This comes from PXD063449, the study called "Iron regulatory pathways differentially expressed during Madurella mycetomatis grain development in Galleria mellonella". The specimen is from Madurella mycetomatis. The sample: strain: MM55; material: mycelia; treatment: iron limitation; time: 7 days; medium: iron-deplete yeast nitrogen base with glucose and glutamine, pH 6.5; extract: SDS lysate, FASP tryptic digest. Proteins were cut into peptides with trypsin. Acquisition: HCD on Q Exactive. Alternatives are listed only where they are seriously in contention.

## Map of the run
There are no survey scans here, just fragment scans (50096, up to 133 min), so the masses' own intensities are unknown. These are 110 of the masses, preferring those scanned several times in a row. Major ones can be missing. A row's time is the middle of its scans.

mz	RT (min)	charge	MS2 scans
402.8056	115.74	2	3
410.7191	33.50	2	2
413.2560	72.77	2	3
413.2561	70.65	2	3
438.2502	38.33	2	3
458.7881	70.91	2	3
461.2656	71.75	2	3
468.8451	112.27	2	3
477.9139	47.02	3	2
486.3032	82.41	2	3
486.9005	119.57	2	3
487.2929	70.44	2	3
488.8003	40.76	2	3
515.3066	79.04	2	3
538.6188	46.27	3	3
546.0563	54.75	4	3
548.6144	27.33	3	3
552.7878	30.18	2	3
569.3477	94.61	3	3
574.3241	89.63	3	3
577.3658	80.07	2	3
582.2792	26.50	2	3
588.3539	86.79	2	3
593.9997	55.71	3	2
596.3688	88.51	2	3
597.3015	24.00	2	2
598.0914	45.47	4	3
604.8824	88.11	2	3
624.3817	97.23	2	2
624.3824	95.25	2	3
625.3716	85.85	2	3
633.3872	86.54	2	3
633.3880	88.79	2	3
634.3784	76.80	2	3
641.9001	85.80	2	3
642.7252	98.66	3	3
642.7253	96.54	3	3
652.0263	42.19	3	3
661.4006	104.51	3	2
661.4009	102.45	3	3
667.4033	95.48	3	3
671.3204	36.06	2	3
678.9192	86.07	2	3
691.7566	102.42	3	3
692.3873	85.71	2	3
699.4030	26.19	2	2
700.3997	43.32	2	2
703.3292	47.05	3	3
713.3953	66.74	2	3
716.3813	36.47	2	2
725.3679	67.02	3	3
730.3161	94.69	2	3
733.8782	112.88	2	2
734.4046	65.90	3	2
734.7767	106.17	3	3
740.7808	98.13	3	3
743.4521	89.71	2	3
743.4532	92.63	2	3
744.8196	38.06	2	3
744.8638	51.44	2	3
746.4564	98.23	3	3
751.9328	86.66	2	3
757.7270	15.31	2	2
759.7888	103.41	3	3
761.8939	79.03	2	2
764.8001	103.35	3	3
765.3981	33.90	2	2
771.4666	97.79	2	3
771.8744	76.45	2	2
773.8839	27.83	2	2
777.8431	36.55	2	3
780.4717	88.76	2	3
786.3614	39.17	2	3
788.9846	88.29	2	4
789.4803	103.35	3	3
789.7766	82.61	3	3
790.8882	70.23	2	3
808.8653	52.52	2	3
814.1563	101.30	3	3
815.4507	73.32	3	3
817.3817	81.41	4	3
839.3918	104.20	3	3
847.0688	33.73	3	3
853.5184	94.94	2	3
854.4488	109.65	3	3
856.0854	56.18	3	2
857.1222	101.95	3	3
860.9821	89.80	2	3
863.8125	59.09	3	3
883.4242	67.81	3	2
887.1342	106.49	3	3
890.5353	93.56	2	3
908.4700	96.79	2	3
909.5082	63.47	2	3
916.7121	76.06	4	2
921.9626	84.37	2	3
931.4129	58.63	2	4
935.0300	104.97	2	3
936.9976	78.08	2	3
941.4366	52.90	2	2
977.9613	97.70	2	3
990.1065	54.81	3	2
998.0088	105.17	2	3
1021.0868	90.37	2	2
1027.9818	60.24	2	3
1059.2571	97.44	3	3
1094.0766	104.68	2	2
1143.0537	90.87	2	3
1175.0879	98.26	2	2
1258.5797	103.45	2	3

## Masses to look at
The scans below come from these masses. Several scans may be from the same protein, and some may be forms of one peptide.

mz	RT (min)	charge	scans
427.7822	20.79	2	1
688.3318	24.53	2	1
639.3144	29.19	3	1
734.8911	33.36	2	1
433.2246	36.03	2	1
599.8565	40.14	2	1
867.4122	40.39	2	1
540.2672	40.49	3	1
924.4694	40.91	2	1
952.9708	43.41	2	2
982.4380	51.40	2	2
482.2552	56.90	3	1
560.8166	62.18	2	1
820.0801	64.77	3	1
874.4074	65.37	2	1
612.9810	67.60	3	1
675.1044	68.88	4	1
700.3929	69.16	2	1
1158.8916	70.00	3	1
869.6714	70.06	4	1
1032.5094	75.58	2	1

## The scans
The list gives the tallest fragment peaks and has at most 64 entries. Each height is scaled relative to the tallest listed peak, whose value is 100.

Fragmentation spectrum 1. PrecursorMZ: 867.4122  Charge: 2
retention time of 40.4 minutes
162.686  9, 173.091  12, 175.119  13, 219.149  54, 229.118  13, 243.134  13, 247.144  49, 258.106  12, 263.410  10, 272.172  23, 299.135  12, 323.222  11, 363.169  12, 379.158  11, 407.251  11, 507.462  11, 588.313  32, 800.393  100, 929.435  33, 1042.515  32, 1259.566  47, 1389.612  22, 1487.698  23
Peptide: VFVEGC[Carbamidomethyl]LEPDTSQPR
Probability correct: 99%
Source protein: Mannosyltransferase KTR5 (MMYC01_200389, A0A175WH37)
Identified fragments:
- y1, 175.119
- a2, 219.149
- int. VE, 229.118
- int. LE, 243.134
- b2, 247.144
- y2, 272.172
- y5, 588.313
- y7, 800.393
- y8, 929.435
- y9, 1042.515
- y11, 1259.566
- y13, 1487.698

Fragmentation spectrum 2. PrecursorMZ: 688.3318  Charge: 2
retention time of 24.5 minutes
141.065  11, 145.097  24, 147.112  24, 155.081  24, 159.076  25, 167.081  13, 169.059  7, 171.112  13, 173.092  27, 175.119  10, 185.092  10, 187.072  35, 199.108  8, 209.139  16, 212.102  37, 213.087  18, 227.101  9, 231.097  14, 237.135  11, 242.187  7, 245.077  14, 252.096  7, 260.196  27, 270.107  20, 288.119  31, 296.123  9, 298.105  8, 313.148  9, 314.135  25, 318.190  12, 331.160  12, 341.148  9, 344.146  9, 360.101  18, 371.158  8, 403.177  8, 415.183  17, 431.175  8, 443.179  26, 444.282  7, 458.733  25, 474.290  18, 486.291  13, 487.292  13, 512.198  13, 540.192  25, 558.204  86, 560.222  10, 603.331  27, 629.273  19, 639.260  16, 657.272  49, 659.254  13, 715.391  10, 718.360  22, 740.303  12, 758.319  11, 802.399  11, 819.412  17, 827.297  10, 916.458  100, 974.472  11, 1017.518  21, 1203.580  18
Peptide: ATGETPTDEDVIK
Probability correct: 99%
Source protein: Mitochondrial distribution and morphology protein 38 (MMYC01_207745, A0A175VVR2)
Identified fragments:
- a2, 145.097
- y1, 147.112
- b2-H2O, 155.081
- b2, 173.092
- b3-H2O, 212.102
- y2-H2O, 242.187
- y2, 260.196
- int. TGE-H2O, 270.107
- int. TGE, 288.119
- int. PTD-H2O, 296.123
- int. PTD, 314.135
- b4-H2O, 341.148
- int. EDV, 344.146
- int. DED, 360.101
- int. TPTD, 415.183
- int. PTDE, 443.179
- y8 2+, 458.733
- y4, 474.290
- int. PTDED, 558.204
- y5, 603.331
- int. PTDEDV, 657.272
- y6, 718.360
- y7, 819.412
- y8, 916.458
- y11, 1203.580

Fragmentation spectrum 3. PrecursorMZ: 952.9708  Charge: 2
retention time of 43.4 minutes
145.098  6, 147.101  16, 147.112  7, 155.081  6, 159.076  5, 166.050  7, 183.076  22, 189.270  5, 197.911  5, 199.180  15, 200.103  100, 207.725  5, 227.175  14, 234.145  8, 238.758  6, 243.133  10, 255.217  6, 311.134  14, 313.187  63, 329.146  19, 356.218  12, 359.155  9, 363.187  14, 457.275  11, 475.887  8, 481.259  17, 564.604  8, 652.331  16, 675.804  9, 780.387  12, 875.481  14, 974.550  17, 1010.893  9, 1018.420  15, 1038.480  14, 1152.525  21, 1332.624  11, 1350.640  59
Peptide: AQLLEPTGGSGGGGAGFDVSK
Probability correct: 90%
Source protein: Ribosome-interacting GTPase 2 (MMYC01_203648, A0A175W5G8)
Identified fragments:
- y1, 147.112
- int. TG, 159.076
- b2-NH3, 183.076
- int. LL-CO, 199.180
- b2, 200.103
- int. LL, 227.175
- y2, 234.145
- int. LE, 243.133
- b3, 313.187
- int. LLE, 356.218
- y6, 652.331
- y8, 780.387
- y12, 1038.480
- y14, 1152.525
- y16-H2O, 1332.624
- y16, 1350.640

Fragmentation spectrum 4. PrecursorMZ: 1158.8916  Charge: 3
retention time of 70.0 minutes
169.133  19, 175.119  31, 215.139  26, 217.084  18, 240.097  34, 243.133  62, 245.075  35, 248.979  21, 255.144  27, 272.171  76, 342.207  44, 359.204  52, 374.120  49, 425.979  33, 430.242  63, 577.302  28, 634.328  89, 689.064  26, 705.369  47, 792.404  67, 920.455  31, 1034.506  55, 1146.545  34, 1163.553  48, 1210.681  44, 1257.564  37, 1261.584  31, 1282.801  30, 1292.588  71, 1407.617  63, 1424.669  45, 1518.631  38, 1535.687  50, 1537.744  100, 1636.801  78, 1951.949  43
Peptide: LEVLKEQQELIDEELEQDEENQSAGFASPR selected as M+1
Probability correct: 99%
Source protein: Mitochondrial distribution and morphology protein 38 (MMYC01_207745, A0A175VVR2)
Identified fragments:
- y1, 175.119
- a2, 215.139
- b2, 243.133
- y2-NH3, 255.144
- y2, 272.171
- b3, 342.207
- y3, 359.204
- int. DEE, 374.120
- y4, 430.242
- y5, 577.302
- y6, 634.328
- y7, 705.369
- y8, 792.404
- y9, 920.455
- y10, 1034.506
- y11, 1163.553
- b10, 1210.681
- y12, 1292.588
- y13, 1407.617
- y14-NH3, 1518.631
- y14, 1535.687

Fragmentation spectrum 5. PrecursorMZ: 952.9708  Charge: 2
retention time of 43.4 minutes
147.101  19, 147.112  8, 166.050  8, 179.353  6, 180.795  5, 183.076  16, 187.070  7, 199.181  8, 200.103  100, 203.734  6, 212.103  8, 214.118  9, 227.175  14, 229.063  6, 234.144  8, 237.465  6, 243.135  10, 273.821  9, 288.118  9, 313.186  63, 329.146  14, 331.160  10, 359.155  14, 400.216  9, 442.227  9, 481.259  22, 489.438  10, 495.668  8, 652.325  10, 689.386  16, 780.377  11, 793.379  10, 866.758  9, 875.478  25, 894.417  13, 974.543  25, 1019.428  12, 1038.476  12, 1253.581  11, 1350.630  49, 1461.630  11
Same precursor as scan 3 and at about the same time. Shared peaks include that scan's b2, b3, y1, y2, y6, y8, y12 and y16.
Peptide: AQLLEPTGGSGGGGAGFDVSK
Probability correct: 99%
Source protein: Ribosome-interacting GTPase 2 (MMYC01_203648, A0A175W5G8)
Identified fragments:
- y1, 147.112
- b2-NH3, 183.076
- int. LL-CO, 199.181
- b2, 200.103
- int. LL, 227.175
- y2, 234.144
- int. LE, 243.135
- b3, 313.186
- y6, 652.325
- y8, 780.377
- y10, 894.417
- y12, 1038.476
- y15, 1253.581
- y16, 1350.630

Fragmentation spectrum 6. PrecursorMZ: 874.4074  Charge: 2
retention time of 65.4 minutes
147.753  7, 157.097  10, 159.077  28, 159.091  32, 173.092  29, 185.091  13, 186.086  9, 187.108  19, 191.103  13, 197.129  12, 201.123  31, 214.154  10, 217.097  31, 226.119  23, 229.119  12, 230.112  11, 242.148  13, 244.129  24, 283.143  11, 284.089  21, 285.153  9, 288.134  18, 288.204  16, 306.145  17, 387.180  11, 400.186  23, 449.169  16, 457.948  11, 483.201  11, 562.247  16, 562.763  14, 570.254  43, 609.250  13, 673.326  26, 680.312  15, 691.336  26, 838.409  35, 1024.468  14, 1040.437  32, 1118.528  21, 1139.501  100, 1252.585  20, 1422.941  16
Peptide: no confident match

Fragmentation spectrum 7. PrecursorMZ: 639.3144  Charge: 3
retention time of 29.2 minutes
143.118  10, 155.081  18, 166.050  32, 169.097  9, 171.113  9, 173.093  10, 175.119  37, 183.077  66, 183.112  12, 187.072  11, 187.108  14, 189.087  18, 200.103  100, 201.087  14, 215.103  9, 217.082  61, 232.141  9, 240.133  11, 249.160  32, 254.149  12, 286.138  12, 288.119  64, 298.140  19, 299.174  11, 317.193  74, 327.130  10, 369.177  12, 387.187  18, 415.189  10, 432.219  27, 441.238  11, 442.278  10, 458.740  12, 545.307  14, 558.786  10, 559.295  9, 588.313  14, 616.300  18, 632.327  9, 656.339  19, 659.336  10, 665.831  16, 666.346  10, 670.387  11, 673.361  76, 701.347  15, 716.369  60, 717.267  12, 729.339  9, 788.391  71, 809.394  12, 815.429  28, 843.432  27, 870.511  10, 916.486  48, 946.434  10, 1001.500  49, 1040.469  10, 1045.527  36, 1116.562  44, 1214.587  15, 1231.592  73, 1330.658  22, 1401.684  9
Peptide: AQVSEAVDAEKDQLDAAR
Probability correct: 99%
Source protein: Mitochondrial distribution and morphology protein 38 (MMYC01_207745, A0A175VVR2)
Identified fragments:
- int. AV-CO, 143.118
- int. VS-H2O, 169.097
- int. AV, 171.113
- int. EA-CO, 173.093
- y1, 175.119
- b2-NH3, 183.077
- int. DA, 187.072
- int. VS, 187.108
- int. SE-CO, 189.087
- b2, 200.103
- int. EA, 201.087
- int. VD, 215.103
- int. SE, 217.082
- int. AVD, 286.138
- int. SEA, 288.119
- b3, 299.174
- y3, 317.193
- b4-NH3, 369.177
- int. VSEA, 387.187
- y4-NH3, 415.189
- y4, 432.219
- y8 2+, 458.740
- y5, 545.307
- y10 2+, 558.786
- y11 2+, 616.300
- y6-NH3, 656.339
- y12 2+, 665.831
- y6, 673.361
- y13 2+, 701.347
- y7, 788.391
- y15 2+, 809.394
- y8, 916.486
- y9, 1045.527
- y10, 1116.562
- y11, 1231.592
- y12, 1330.658
- y13, 1401.684

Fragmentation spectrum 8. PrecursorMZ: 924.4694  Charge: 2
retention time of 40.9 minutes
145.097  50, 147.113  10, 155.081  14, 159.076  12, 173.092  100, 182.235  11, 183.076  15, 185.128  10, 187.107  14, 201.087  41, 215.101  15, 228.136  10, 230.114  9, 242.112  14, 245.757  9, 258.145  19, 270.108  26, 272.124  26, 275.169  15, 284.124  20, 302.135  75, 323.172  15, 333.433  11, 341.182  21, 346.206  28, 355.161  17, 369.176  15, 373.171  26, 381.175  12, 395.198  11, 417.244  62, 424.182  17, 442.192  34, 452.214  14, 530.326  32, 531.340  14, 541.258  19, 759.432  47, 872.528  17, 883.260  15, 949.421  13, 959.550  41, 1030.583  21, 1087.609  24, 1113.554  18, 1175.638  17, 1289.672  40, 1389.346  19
Peptide: TAEASVDSGASLTQLAAQK
Probability correct: 99%
Source protein: Mitochondrial distribution and morphology protein 38 (MMYC01_207745, A0A175VVR2)
Identified fragments:
- a2, 145.097
- y1, 147.113
- b2-H2O, 155.081
- int. AS, 159.076
- b2, 173.092
- int. AE-H2O, 183.076
- int. LA, 185.128
- int. SV, 187.107
- int. AE, 201.087
- int. VD, 215.101
- int. TQ, 230.114
- y2-NH3, 258.145
- int. AEA, 272.124
- y2, 275.169
- b3-H2O, 284.124
- b3, 302.135
- y3, 346.206
- b4-H2O, 355.161
- b4, 373.171
- y4, 417.244
- b5-H2O, 442.192
- y5, 530.326
- b6-H2O, 541.258
- y7, 759.432
- y8, 872.528
- y9, 959.550
- y10, 1030.583
- y11, 1087.609
- y13, 1289.672

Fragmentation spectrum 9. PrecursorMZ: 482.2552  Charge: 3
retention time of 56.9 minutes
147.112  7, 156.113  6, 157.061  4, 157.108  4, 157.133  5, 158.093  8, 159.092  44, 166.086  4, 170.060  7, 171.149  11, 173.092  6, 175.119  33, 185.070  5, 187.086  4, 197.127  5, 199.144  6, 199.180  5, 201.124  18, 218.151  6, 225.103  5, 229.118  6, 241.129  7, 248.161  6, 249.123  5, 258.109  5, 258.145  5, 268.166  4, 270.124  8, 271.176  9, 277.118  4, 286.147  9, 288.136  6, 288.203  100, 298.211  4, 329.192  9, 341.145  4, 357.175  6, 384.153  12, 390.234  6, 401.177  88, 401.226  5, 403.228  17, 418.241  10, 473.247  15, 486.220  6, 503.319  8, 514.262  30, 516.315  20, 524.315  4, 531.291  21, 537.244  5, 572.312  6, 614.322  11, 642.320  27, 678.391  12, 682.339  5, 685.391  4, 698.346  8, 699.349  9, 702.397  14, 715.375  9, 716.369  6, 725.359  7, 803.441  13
Peptide: REDLQTWLDLR
Probability correct: 99%
Source protein: Mitochondrial distribution and morphology protein 38 (MMYC01_207745, A0A175VVR2)
Identified fragments:
- y1-H2O, 157.108
- y1-NH3, 158.093
- imm. W, 159.092
- y1, 175.119
- int. DL-CO, 201.124
- int. DL, 229.118
- b4-NH3 2+, 249.123
- int. TW-H2O, 270.124
- y2-NH3, 271.176
- b2, 286.147
- int. TW, 288.136
- y2, 288.203
- int. DLQ, 357.175
- b3-NH3, 384.153
- b3, 401.177
- y3, 403.228
- int. EDLQ, 486.220
- b4, 514.262
- y4, 516.315
- a5, 614.322
- b5, 642.320
- y5, 702.397
- b6-H2O, 725.359
- y6, 803.441

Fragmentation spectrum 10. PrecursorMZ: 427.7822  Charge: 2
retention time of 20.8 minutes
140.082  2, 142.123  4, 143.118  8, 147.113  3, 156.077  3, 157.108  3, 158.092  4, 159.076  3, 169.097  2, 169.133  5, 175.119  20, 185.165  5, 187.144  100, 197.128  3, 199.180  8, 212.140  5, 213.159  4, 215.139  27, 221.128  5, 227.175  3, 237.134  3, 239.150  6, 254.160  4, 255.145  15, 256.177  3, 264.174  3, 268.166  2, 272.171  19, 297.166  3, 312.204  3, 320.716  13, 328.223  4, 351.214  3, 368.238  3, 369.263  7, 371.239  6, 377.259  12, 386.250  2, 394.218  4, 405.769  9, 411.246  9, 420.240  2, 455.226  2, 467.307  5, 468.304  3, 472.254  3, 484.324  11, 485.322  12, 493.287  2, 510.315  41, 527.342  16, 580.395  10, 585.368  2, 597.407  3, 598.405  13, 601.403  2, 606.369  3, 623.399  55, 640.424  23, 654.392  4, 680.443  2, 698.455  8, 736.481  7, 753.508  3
Peptide: TLRIVPR
Probability correct: 50%
Close rivals: TLRLVPR (50%)
Source protein: Response regulator mcs4 (MMYC01_204027, A0A175W5K8)
Identified fragments under the best match:
- y1-H2O, 157.108
- y1-NH3, 158.092
- y1, 175.119
- int. IV-CO, 185.165
- a2, 187.144
- b2-H2O, 197.128
- int. IV, 213.159
- b2, 215.139
- y2-H2O, 254.160
- y2-NH3, 255.145
- y2, 272.171
- y5-NH3 2+, 312.204
- y5 2+, 320.716
- int. RIV, 369.263
- b3, 371.239
- y6 2+, 377.259
- b4, 484.324
- y5-NH3, 623.399
- y5, 640.424
- b6, 680.443
- y6-NH3, 736.481
- y6, 753.508

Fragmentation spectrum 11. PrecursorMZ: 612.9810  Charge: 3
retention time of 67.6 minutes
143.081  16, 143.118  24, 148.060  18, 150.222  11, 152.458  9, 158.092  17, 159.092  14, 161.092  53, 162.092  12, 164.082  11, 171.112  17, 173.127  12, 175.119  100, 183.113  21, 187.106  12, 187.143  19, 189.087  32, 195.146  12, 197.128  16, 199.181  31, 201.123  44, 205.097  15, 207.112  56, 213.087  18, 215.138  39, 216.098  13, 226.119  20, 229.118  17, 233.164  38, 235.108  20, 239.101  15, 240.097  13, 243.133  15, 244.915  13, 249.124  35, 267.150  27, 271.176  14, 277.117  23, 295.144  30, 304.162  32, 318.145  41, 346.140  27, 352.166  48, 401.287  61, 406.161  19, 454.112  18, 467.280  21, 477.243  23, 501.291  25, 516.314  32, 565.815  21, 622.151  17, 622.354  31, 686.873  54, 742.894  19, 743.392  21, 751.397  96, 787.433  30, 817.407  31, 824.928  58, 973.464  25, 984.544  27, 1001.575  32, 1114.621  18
Peptide: TSFEELETLRDDIIR
Probability correct: 99%
Source protein: Ras-related protein Rap-1 (MMYC01_202055, A0A175WB95)
Identified fragments:
- y1-NH3, 158.092
- a2, 161.092
- y1, 175.119
- int. TL-CO, 187.143
- b2, 189.087
- int. TL-H2O, 197.128
- int. DI-CO, 201.123
- int. SF-CO, 207.112
- int. TL, 215.138
- int. DI, 229.118
- int. SF, 235.108
- int. EL, 243.133
- int. FE-CO, 249.124
- y2-NH3, 271.176
- int. FE, 277.117
- b3-H2O, 318.145
- y3, 401.287
- int. FEE, 406.161
- y8 2+, 501.291
- y4, 516.314
- y9 2+, 565.815
- y10 2+, 622.354
- y11 2+, 686.873
- y12 2+, 751.397
- y13 2+, 824.928
- y8-NH3, 984.544
- y8, 1001.575

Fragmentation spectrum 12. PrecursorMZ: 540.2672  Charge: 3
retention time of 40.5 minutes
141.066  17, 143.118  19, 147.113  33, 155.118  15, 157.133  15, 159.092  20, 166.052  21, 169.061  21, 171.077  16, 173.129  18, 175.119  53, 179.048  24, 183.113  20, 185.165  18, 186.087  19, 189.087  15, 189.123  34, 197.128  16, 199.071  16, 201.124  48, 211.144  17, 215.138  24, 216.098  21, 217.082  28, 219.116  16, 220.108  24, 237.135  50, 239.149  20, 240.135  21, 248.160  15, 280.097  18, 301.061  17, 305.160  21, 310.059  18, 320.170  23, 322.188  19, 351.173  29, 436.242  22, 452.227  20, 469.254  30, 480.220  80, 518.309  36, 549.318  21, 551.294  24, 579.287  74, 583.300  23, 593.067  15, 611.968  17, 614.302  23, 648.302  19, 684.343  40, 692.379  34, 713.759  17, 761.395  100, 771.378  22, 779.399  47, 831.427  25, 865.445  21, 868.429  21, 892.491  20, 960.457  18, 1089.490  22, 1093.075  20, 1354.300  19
Peptide: ATTQKEEFTNFFR
Probability correct: 99%
Source protein: Mitochondrial distribution and morphology protein 38 (MMYC01_207745, A0A175VVR2)
Identified fragments:
- y1, 175.119
- y2-NH3, 305.160
- y2, 322.188
- y3-NH3, 452.227
- y3, 469.254
- y4, 583.300
- y5, 684.343
- y6, 831.427
- y7, 960.457
- y8, 1089.490

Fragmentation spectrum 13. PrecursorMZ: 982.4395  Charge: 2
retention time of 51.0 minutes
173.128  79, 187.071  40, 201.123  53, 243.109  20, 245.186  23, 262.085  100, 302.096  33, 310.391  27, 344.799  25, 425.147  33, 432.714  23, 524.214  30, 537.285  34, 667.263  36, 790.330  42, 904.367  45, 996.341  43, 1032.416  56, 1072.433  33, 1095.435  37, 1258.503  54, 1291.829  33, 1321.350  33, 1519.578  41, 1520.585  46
Peptide: TC[Carbamidomethyl]YVEHNQGEDADISIL
Probability correct: 99%
Source protein: [NU+] prion formation protein 1 (MMYC01_201312, A0A175WHG6)
Identified fragments:
- int. IS-CO, 173.128
- int. GE, 187.071
- int. IS, 201.123
- int. NQ, 243.109
- y2, 245.186
- b2, 262.085
- int. GED, 302.096
- b3, 425.147
- b4, 524.214
- b11 2+, 667.263
- b6, 790.330
- b7, 904.367
- b8, 1032.416
- b9-NH3, 1072.433
- b13, 1519.578
- b13 iso1, 1520.585

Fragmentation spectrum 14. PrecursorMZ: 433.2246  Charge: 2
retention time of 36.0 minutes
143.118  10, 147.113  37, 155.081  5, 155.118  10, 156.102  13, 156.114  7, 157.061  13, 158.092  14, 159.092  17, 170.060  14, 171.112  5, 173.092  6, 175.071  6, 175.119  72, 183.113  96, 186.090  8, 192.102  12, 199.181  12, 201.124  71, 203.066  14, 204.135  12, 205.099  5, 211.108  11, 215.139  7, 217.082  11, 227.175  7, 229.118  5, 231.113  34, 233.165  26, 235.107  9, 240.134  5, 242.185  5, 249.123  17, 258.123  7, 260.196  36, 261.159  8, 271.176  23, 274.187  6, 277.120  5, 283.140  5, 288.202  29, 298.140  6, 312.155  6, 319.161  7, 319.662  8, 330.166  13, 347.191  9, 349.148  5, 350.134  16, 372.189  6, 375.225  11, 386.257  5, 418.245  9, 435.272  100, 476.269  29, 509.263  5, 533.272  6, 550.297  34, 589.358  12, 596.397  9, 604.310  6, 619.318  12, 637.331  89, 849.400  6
Peptide: EVSDFLR
Probability correct: 98%
Source protein: Mitochondrial distribution and morphology protein 38 (MMYC01_207745, A0A175VVR2)
Identified fragments:
- y1-NH3, 158.092
- int. SD-CO, 175.071
- y1, 175.119
- a2, 201.124
- int. SD, 203.066
- b2-H2O, 211.108
- b2, 229.118
- int. FL-CO, 233.165
- int. FL, 261.159
- y2-NH3, 271.176
- y2, 288.202
- b3-H2O, 298.140
- int. SDF, 350.134
- y3-NH3, 418.245
- y3, 435.272
- y4-NH3, 533.272
- y4, 550.297
- y5-H2O, 619.318
- y5, 637.331

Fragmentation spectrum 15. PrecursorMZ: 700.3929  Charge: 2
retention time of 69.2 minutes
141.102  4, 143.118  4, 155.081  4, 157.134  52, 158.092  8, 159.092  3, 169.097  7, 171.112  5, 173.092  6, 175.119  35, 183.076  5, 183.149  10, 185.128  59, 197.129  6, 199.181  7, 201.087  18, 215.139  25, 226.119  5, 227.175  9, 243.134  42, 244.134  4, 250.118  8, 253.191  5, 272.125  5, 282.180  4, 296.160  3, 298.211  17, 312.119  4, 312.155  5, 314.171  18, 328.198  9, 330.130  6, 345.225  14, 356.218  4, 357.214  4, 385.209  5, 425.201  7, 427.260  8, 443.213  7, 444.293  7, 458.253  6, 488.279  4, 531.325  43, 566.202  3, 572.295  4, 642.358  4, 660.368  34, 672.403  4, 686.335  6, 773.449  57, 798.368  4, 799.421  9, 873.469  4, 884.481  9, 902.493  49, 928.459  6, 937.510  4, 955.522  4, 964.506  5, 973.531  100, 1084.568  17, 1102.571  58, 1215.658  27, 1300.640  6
Peptide: ALLEAELESVGIR
Probability correct: 99%
Source protein: Ribosome-interacting GTPase 2 (MMYC01_203648, A0A175W5G8)
Identified fragments:
- int. GI-CO, 143.118
- a2, 157.134
- y1-NH3, 158.092
- int. GI, 171.112
- int. EA-CO, 173.092
- y1, 175.119
- int. EA-H2O, 183.076
- b2, 185.128
- int. LL-CO, 199.181
- int. EA, 201.087
- int. LE-CO, 215.139
- int. LL, 227.175
- int. LE, 243.134
- int. LEA-H2O, 296.160
- b3, 298.211
- int. EAE-H2O, 312.119
- int. LEA, 314.171
- y3-NH3, 328.198
- int. EAE, 330.130
- y3, 345.225
- int. LLE, 356.218
- int. SVGI, 357.214
- int. LEAE, 443.213
- y4, 444.293
- y5, 531.325
- y6-H2O, 642.358
- y6, 660.368
- y7, 773.449
- y8-H2O, 884.481
- y8, 902.493
- y9-H2O, 955.522
- y9, 973.531
- y10-H2O, 1084.568
- y10, 1102.571
- y11, 1215.658

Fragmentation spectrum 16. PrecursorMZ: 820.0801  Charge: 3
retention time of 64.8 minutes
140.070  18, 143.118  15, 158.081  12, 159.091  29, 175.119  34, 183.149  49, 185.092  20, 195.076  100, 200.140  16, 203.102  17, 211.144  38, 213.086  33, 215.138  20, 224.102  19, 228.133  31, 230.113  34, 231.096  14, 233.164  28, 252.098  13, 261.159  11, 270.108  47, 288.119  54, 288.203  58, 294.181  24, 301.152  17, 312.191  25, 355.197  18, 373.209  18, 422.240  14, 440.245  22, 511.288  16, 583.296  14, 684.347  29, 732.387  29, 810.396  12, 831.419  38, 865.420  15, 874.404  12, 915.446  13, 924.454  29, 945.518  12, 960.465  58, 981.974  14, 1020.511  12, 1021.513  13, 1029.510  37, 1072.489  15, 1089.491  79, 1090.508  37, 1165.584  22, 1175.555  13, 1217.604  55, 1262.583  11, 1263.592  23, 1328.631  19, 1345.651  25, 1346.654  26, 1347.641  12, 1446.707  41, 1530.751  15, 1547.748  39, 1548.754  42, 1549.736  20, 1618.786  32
Against scan 12, this peptide measures about 839.44 Da heavier. Shared peaks include that scan's y1, y4, y5, y6, y7 and y8.
Peptide: ETGLPLTQATTQKEEFTNFFR
Probability correct: 99%
Source protein: Mitochondrial distribution and morphology protein 38 (MMYC01_207745, A0A175VVR2)
Identified fragments:
- y1, 175.119
- int. LP-CO, 183.149
- a2, 203.102
- int. LP, 211.144
- b2-H2O, 213.086
- int. LT, 215.138
- int. TQ, 230.113
- b2, 231.096
- b3-H2O, 270.108
- b3, 288.119
- int. PLT-H2O, 294.181
- int. TQA, 301.152
- int. PLT, 312.191
- int. PLTQA, 511.288
- y4, 583.296
- y5, 684.347
- y6, 831.419
- y14-NH3 2+, 865.420
- y15-H2O 2+, 915.446
- y15 2+, 924.454
- y7, 960.465
- y17-H2O 2+, 1020.511
- y17 2+, 1029.510
- y8-NH3, 1072.489
- y8, 1089.491
- y9, 1217.604
- y10-NH3, 1328.631
- y10, 1345.651
- y10 iso1, 1346.654
- y11, 1446.707
- y12-NH3, 1530.751
- y12, 1547.748
- y12 iso1, 1548.754
- y13, 1618.786

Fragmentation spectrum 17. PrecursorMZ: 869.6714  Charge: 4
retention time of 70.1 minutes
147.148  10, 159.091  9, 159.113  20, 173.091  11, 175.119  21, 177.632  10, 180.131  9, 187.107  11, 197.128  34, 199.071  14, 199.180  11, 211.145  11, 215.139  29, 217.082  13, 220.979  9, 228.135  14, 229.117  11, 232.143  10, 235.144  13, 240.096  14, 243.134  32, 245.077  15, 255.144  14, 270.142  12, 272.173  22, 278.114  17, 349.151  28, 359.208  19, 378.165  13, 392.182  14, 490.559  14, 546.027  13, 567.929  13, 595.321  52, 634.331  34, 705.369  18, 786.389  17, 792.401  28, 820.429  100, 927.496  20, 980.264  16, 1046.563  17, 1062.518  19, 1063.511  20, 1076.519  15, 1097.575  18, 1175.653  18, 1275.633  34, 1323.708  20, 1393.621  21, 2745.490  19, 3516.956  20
Peptide: LEVLKEQQELIDEELEQDEENQSAGFASPR selected as M+2
Probability correct: 90%
Source protein: Mitochondrial distribution and morphology protein 38 (MMYC01_207745, A0A175VVR2)
Identified fragments:
- y1, 175.119
- a2, 215.139
- b2, 243.134
- y2-NH3, 255.144
- y2, 272.173
- y3, 359.208
- y6, 634.331
- y7, 705.369
- y8, 792.401
- b9, 1097.575

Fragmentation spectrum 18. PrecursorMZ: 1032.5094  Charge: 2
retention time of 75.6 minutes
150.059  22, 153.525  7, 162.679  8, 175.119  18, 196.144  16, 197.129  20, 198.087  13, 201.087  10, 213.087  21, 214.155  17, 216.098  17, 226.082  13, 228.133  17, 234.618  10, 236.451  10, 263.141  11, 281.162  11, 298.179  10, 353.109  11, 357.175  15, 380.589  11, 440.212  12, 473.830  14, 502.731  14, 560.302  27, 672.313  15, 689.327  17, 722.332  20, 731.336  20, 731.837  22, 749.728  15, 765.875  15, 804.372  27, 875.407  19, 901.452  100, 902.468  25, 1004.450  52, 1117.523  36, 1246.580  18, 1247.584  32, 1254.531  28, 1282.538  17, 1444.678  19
Peptide: unknown

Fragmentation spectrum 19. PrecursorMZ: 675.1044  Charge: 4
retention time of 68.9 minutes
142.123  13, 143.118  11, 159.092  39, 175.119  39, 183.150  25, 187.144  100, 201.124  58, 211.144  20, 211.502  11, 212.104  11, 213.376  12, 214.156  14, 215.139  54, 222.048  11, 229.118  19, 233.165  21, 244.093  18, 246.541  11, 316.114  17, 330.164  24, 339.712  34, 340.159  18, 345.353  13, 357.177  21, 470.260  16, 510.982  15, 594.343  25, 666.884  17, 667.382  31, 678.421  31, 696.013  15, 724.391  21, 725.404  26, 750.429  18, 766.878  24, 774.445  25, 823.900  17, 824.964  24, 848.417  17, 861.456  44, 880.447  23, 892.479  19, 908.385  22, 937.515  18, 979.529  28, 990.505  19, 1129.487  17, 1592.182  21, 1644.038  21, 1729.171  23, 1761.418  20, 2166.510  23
Peptide: TLDAYFPGGQTVDEALIIDIPHRR
Probability correct: 80%
Source protein: Response regulator mcs4 (MMYC01_204027, A0A175W5K8), if the peptide is right
Identified fragments:
- y1, 175.119
- a2, 187.144
- int. PGG, 212.104
- b2, 215.139
- int. DEA, 316.114
- b3, 330.164
- y5 2+, 339.712
- y11 2+, 666.884
- y5, 678.421
- y12 2+, 724.391

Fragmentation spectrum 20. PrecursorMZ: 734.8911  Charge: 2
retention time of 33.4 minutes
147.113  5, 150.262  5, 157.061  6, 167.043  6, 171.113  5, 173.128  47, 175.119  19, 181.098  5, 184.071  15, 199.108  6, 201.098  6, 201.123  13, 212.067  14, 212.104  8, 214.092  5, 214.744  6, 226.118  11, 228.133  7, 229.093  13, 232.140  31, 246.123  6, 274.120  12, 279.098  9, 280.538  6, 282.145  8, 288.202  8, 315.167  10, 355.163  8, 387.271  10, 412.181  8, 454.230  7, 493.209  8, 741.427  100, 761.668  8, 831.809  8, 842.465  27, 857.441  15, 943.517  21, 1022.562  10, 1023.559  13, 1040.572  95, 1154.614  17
Peptide: SLNNPTTPQEVLR
Probability correct: 99%
Source protein: [NU+] prion formation protein 1 (MMYC01_201312, A0A175WHG6)
Identified fragments:
- int. PT-CO, 171.113
- a2, 173.128
- y1, 175.119
- int. PT-H2O, 181.098
- int. PT, 199.108
- int. NN-CO, 201.098
- b2, 201.123
- int. NP, 212.104
- int. PQ, 226.118
- int. LN, 228.133
- int. NN, 229.093
- y2, 288.202
- b3, 315.167
- int. PQE, 355.163
- y3, 387.271
- b4-NH3, 412.181
- int. PQEV, 454.230
- y6, 741.427
- y7, 842.465
- y8, 943.517
- y9-H2O, 1022.562
- y9-H2O iso1, 1023.559
- y9, 1040.572
- y10, 1154.614

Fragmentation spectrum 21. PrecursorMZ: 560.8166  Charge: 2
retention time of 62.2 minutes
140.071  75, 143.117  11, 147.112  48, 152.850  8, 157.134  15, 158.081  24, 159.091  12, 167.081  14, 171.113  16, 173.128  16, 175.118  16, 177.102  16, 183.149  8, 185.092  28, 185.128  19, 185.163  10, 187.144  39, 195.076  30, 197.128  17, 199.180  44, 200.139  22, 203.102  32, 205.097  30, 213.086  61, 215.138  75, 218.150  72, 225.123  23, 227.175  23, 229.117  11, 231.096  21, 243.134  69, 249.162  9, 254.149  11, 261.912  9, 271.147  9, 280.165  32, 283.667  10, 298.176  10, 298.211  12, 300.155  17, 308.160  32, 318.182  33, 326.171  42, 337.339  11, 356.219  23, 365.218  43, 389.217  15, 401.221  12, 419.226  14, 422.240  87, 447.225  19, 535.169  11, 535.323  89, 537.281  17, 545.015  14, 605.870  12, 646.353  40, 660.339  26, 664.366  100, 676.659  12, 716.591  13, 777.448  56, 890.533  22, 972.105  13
Peptide: ETLLELGFAK
Probability correct: 99%
Source protein: [NU+] prion formation protein 1 (MMYC01_201312, A0A175WHG6)
Identified fragments:
- int. LG-CO, 143.117
- y1, 147.112
- int. LG, 171.113
- int. GF-CO, 177.102
- int. TL-CO, 187.144
- int. TL-H2O, 197.128
- int. LL-CO, 199.180
- y2-H2O, 200.139
- a2, 203.102
- int. GF, 205.097
- b2-H2O, 213.086
- int. TL, 215.138
- y2, 218.150
- int. LE-H2O, 225.123
- int. LL, 227.175
- b2, 231.096
- int. LE, 243.134
- int. ELG, 300.155
- int. LGF, 318.182
- b3-H2O, 326.171
- int. LLE, 356.219
- y3, 365.218
- int. LGFA, 389.217
- y4, 422.240
- int. ELGF, 447.225
- y5, 535.323
- y6-H2O, 646.353
- y6, 664.366
- y7, 777.448
- y8, 890.533

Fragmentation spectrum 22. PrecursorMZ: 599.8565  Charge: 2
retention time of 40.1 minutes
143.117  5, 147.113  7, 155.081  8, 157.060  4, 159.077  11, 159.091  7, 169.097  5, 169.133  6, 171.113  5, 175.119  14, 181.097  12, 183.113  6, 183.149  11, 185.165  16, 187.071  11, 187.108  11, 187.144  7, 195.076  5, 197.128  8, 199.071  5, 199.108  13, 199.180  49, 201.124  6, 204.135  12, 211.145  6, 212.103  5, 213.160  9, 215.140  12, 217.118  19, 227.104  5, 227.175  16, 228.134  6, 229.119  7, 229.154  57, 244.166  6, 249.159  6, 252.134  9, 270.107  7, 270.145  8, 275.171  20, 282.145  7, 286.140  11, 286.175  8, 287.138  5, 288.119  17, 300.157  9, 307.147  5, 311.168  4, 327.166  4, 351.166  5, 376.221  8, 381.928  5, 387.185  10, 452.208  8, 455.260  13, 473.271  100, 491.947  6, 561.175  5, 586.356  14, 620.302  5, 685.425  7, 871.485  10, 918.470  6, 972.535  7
Peptide: LLTGEVIPTAGK
Probability correct: 99%
Source protein: [NU+] prion formation protein 1 (MMYC01_201312, A0A175WHG6)
Identified fragments:
- y1, 147.113
- y2-NH3, 187.108
- a2, 199.180
- y2, 204.135
- b2, 227.175
- int. PTA-H2O, 252.134
- int. TGE-H2O, 270.107
- int. PTA, 270.145
- y3, 275.171
- int. GEV, 286.140
- int. TGE, 288.119
- int. PTAG, 327.166
- y4, 376.221
- int. TGEV, 387.185
- y5-H2O, 455.260
- y5, 473.271
- y6, 586.356
- y7, 685.425
- y9, 871.485
- y10, 972.535

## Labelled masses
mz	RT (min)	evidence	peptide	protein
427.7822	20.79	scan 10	TLRIVPR (I or L uncertain)	Response regulator mcs4 (A0A175W5K8)
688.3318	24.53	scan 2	ATGETPTDEDVIK	Mitochondrial distribution and morphology protein 38 (A0A175VVR2)
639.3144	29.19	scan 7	AQVSEAVDAEKDQLDAAR	Mitochondrial distribution and morphology protein 38 (A0A175VVR2)
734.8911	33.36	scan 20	SLNNPTTPQEVLR	[NU+] prion formation protein 1 (A0A175WHG6)
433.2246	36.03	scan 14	EVSDFLR	Mitochondrial distribution and morphology protein 38 (A0A175VVR2)
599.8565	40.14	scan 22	LLTGEVIPTAGK	[NU+] prion formation protein 1 (A0A175WHG6)
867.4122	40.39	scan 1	VFVEGC[Carbamidomethyl]LEPDTSQPR	Mannosyltransferase KTR5 (A0A175WH37)
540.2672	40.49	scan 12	ATTQKEEFTNFFR	Mitochondrial distribution and morphology protein 38 (A0A175VVR2)
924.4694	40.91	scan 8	TAEASVDSGASLTQLAAQK	Mitochondrial distribution and morphology protein 38 (A0A175VVR2)
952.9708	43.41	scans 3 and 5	AQLLEPTGGSGGGGAGFDVSK	Ribosome-interacting GTPase 2 (A0A175W5G8)
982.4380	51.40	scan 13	TC[Carbamidomethyl]YVEHNQGEDADISIL	[NU+] prion formation protein 1 (A0A175WHG6)
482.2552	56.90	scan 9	REDLQTWLDLR	Mitochondrial distribution and morphology protein 38 (A0A175VVR2)
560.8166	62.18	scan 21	ETLLELGFAK	[NU+] prion formation protein 1 (A0A175WHG6)
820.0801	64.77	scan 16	ETGLPLTQATTQKEEFTNFFR	Mitochondrial distribution and morphology protein 38 (A0A175VVR2)
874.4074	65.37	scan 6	no label	-
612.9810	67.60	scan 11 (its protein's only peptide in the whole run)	TSFEELETLRDDIIR	Ras-related protein Rap-1 (A0A175WB95) (rests on one peptide)
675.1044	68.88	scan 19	TLDAYFPGGQTVDEALIIDIPHRR (uncertain)	Response regulator mcs4 (A0A175W5K8), if the peptide is right
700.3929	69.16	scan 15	ALLEAELESVGIR	Ribosome-interacting GTPase 2 (A0A175W5G8)
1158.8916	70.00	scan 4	LEVLKEQQELIDEELEQDEENQSAGFASPR selected as M+1	Mitochondrial distribution and morphology protein 38 (A0A175VVR2)
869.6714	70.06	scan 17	LEVLKEQQELIDEELEQDEENQSAGFASPR selected as M+2	Mitochondrial distribution and morphology protein 38 (A0A175VVR2)
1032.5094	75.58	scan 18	no label	-

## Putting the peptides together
- Scans 2, 4, 7, 8, 9, 12, 14, 16 and 17: 8 peptides of Mitochondrial distribution and morphology protein 38 (MMYC01_207745, A0A175VVR2). These scans cover residues 115-133, 256-262, 267-287, 291-303, 391-401, 467-496 and 519-536 of its 547 residues.
- Scans 3, 5 and 15: 2 peptides of Ribosome-interacting GTPase 2 (MMYC01_203648, A0A175W5G8). These scans cover residues 35-55 and 153-165 of its 365 residues.
- Scans 13, 20, 21 and 22: 4 peptides of [NU+] prion formation protein 1 (MMYC01_201312, A0A175WHG6). These scans cover residues 303-315, 543-559, 771-782 and 890-899 of its 1130 residues.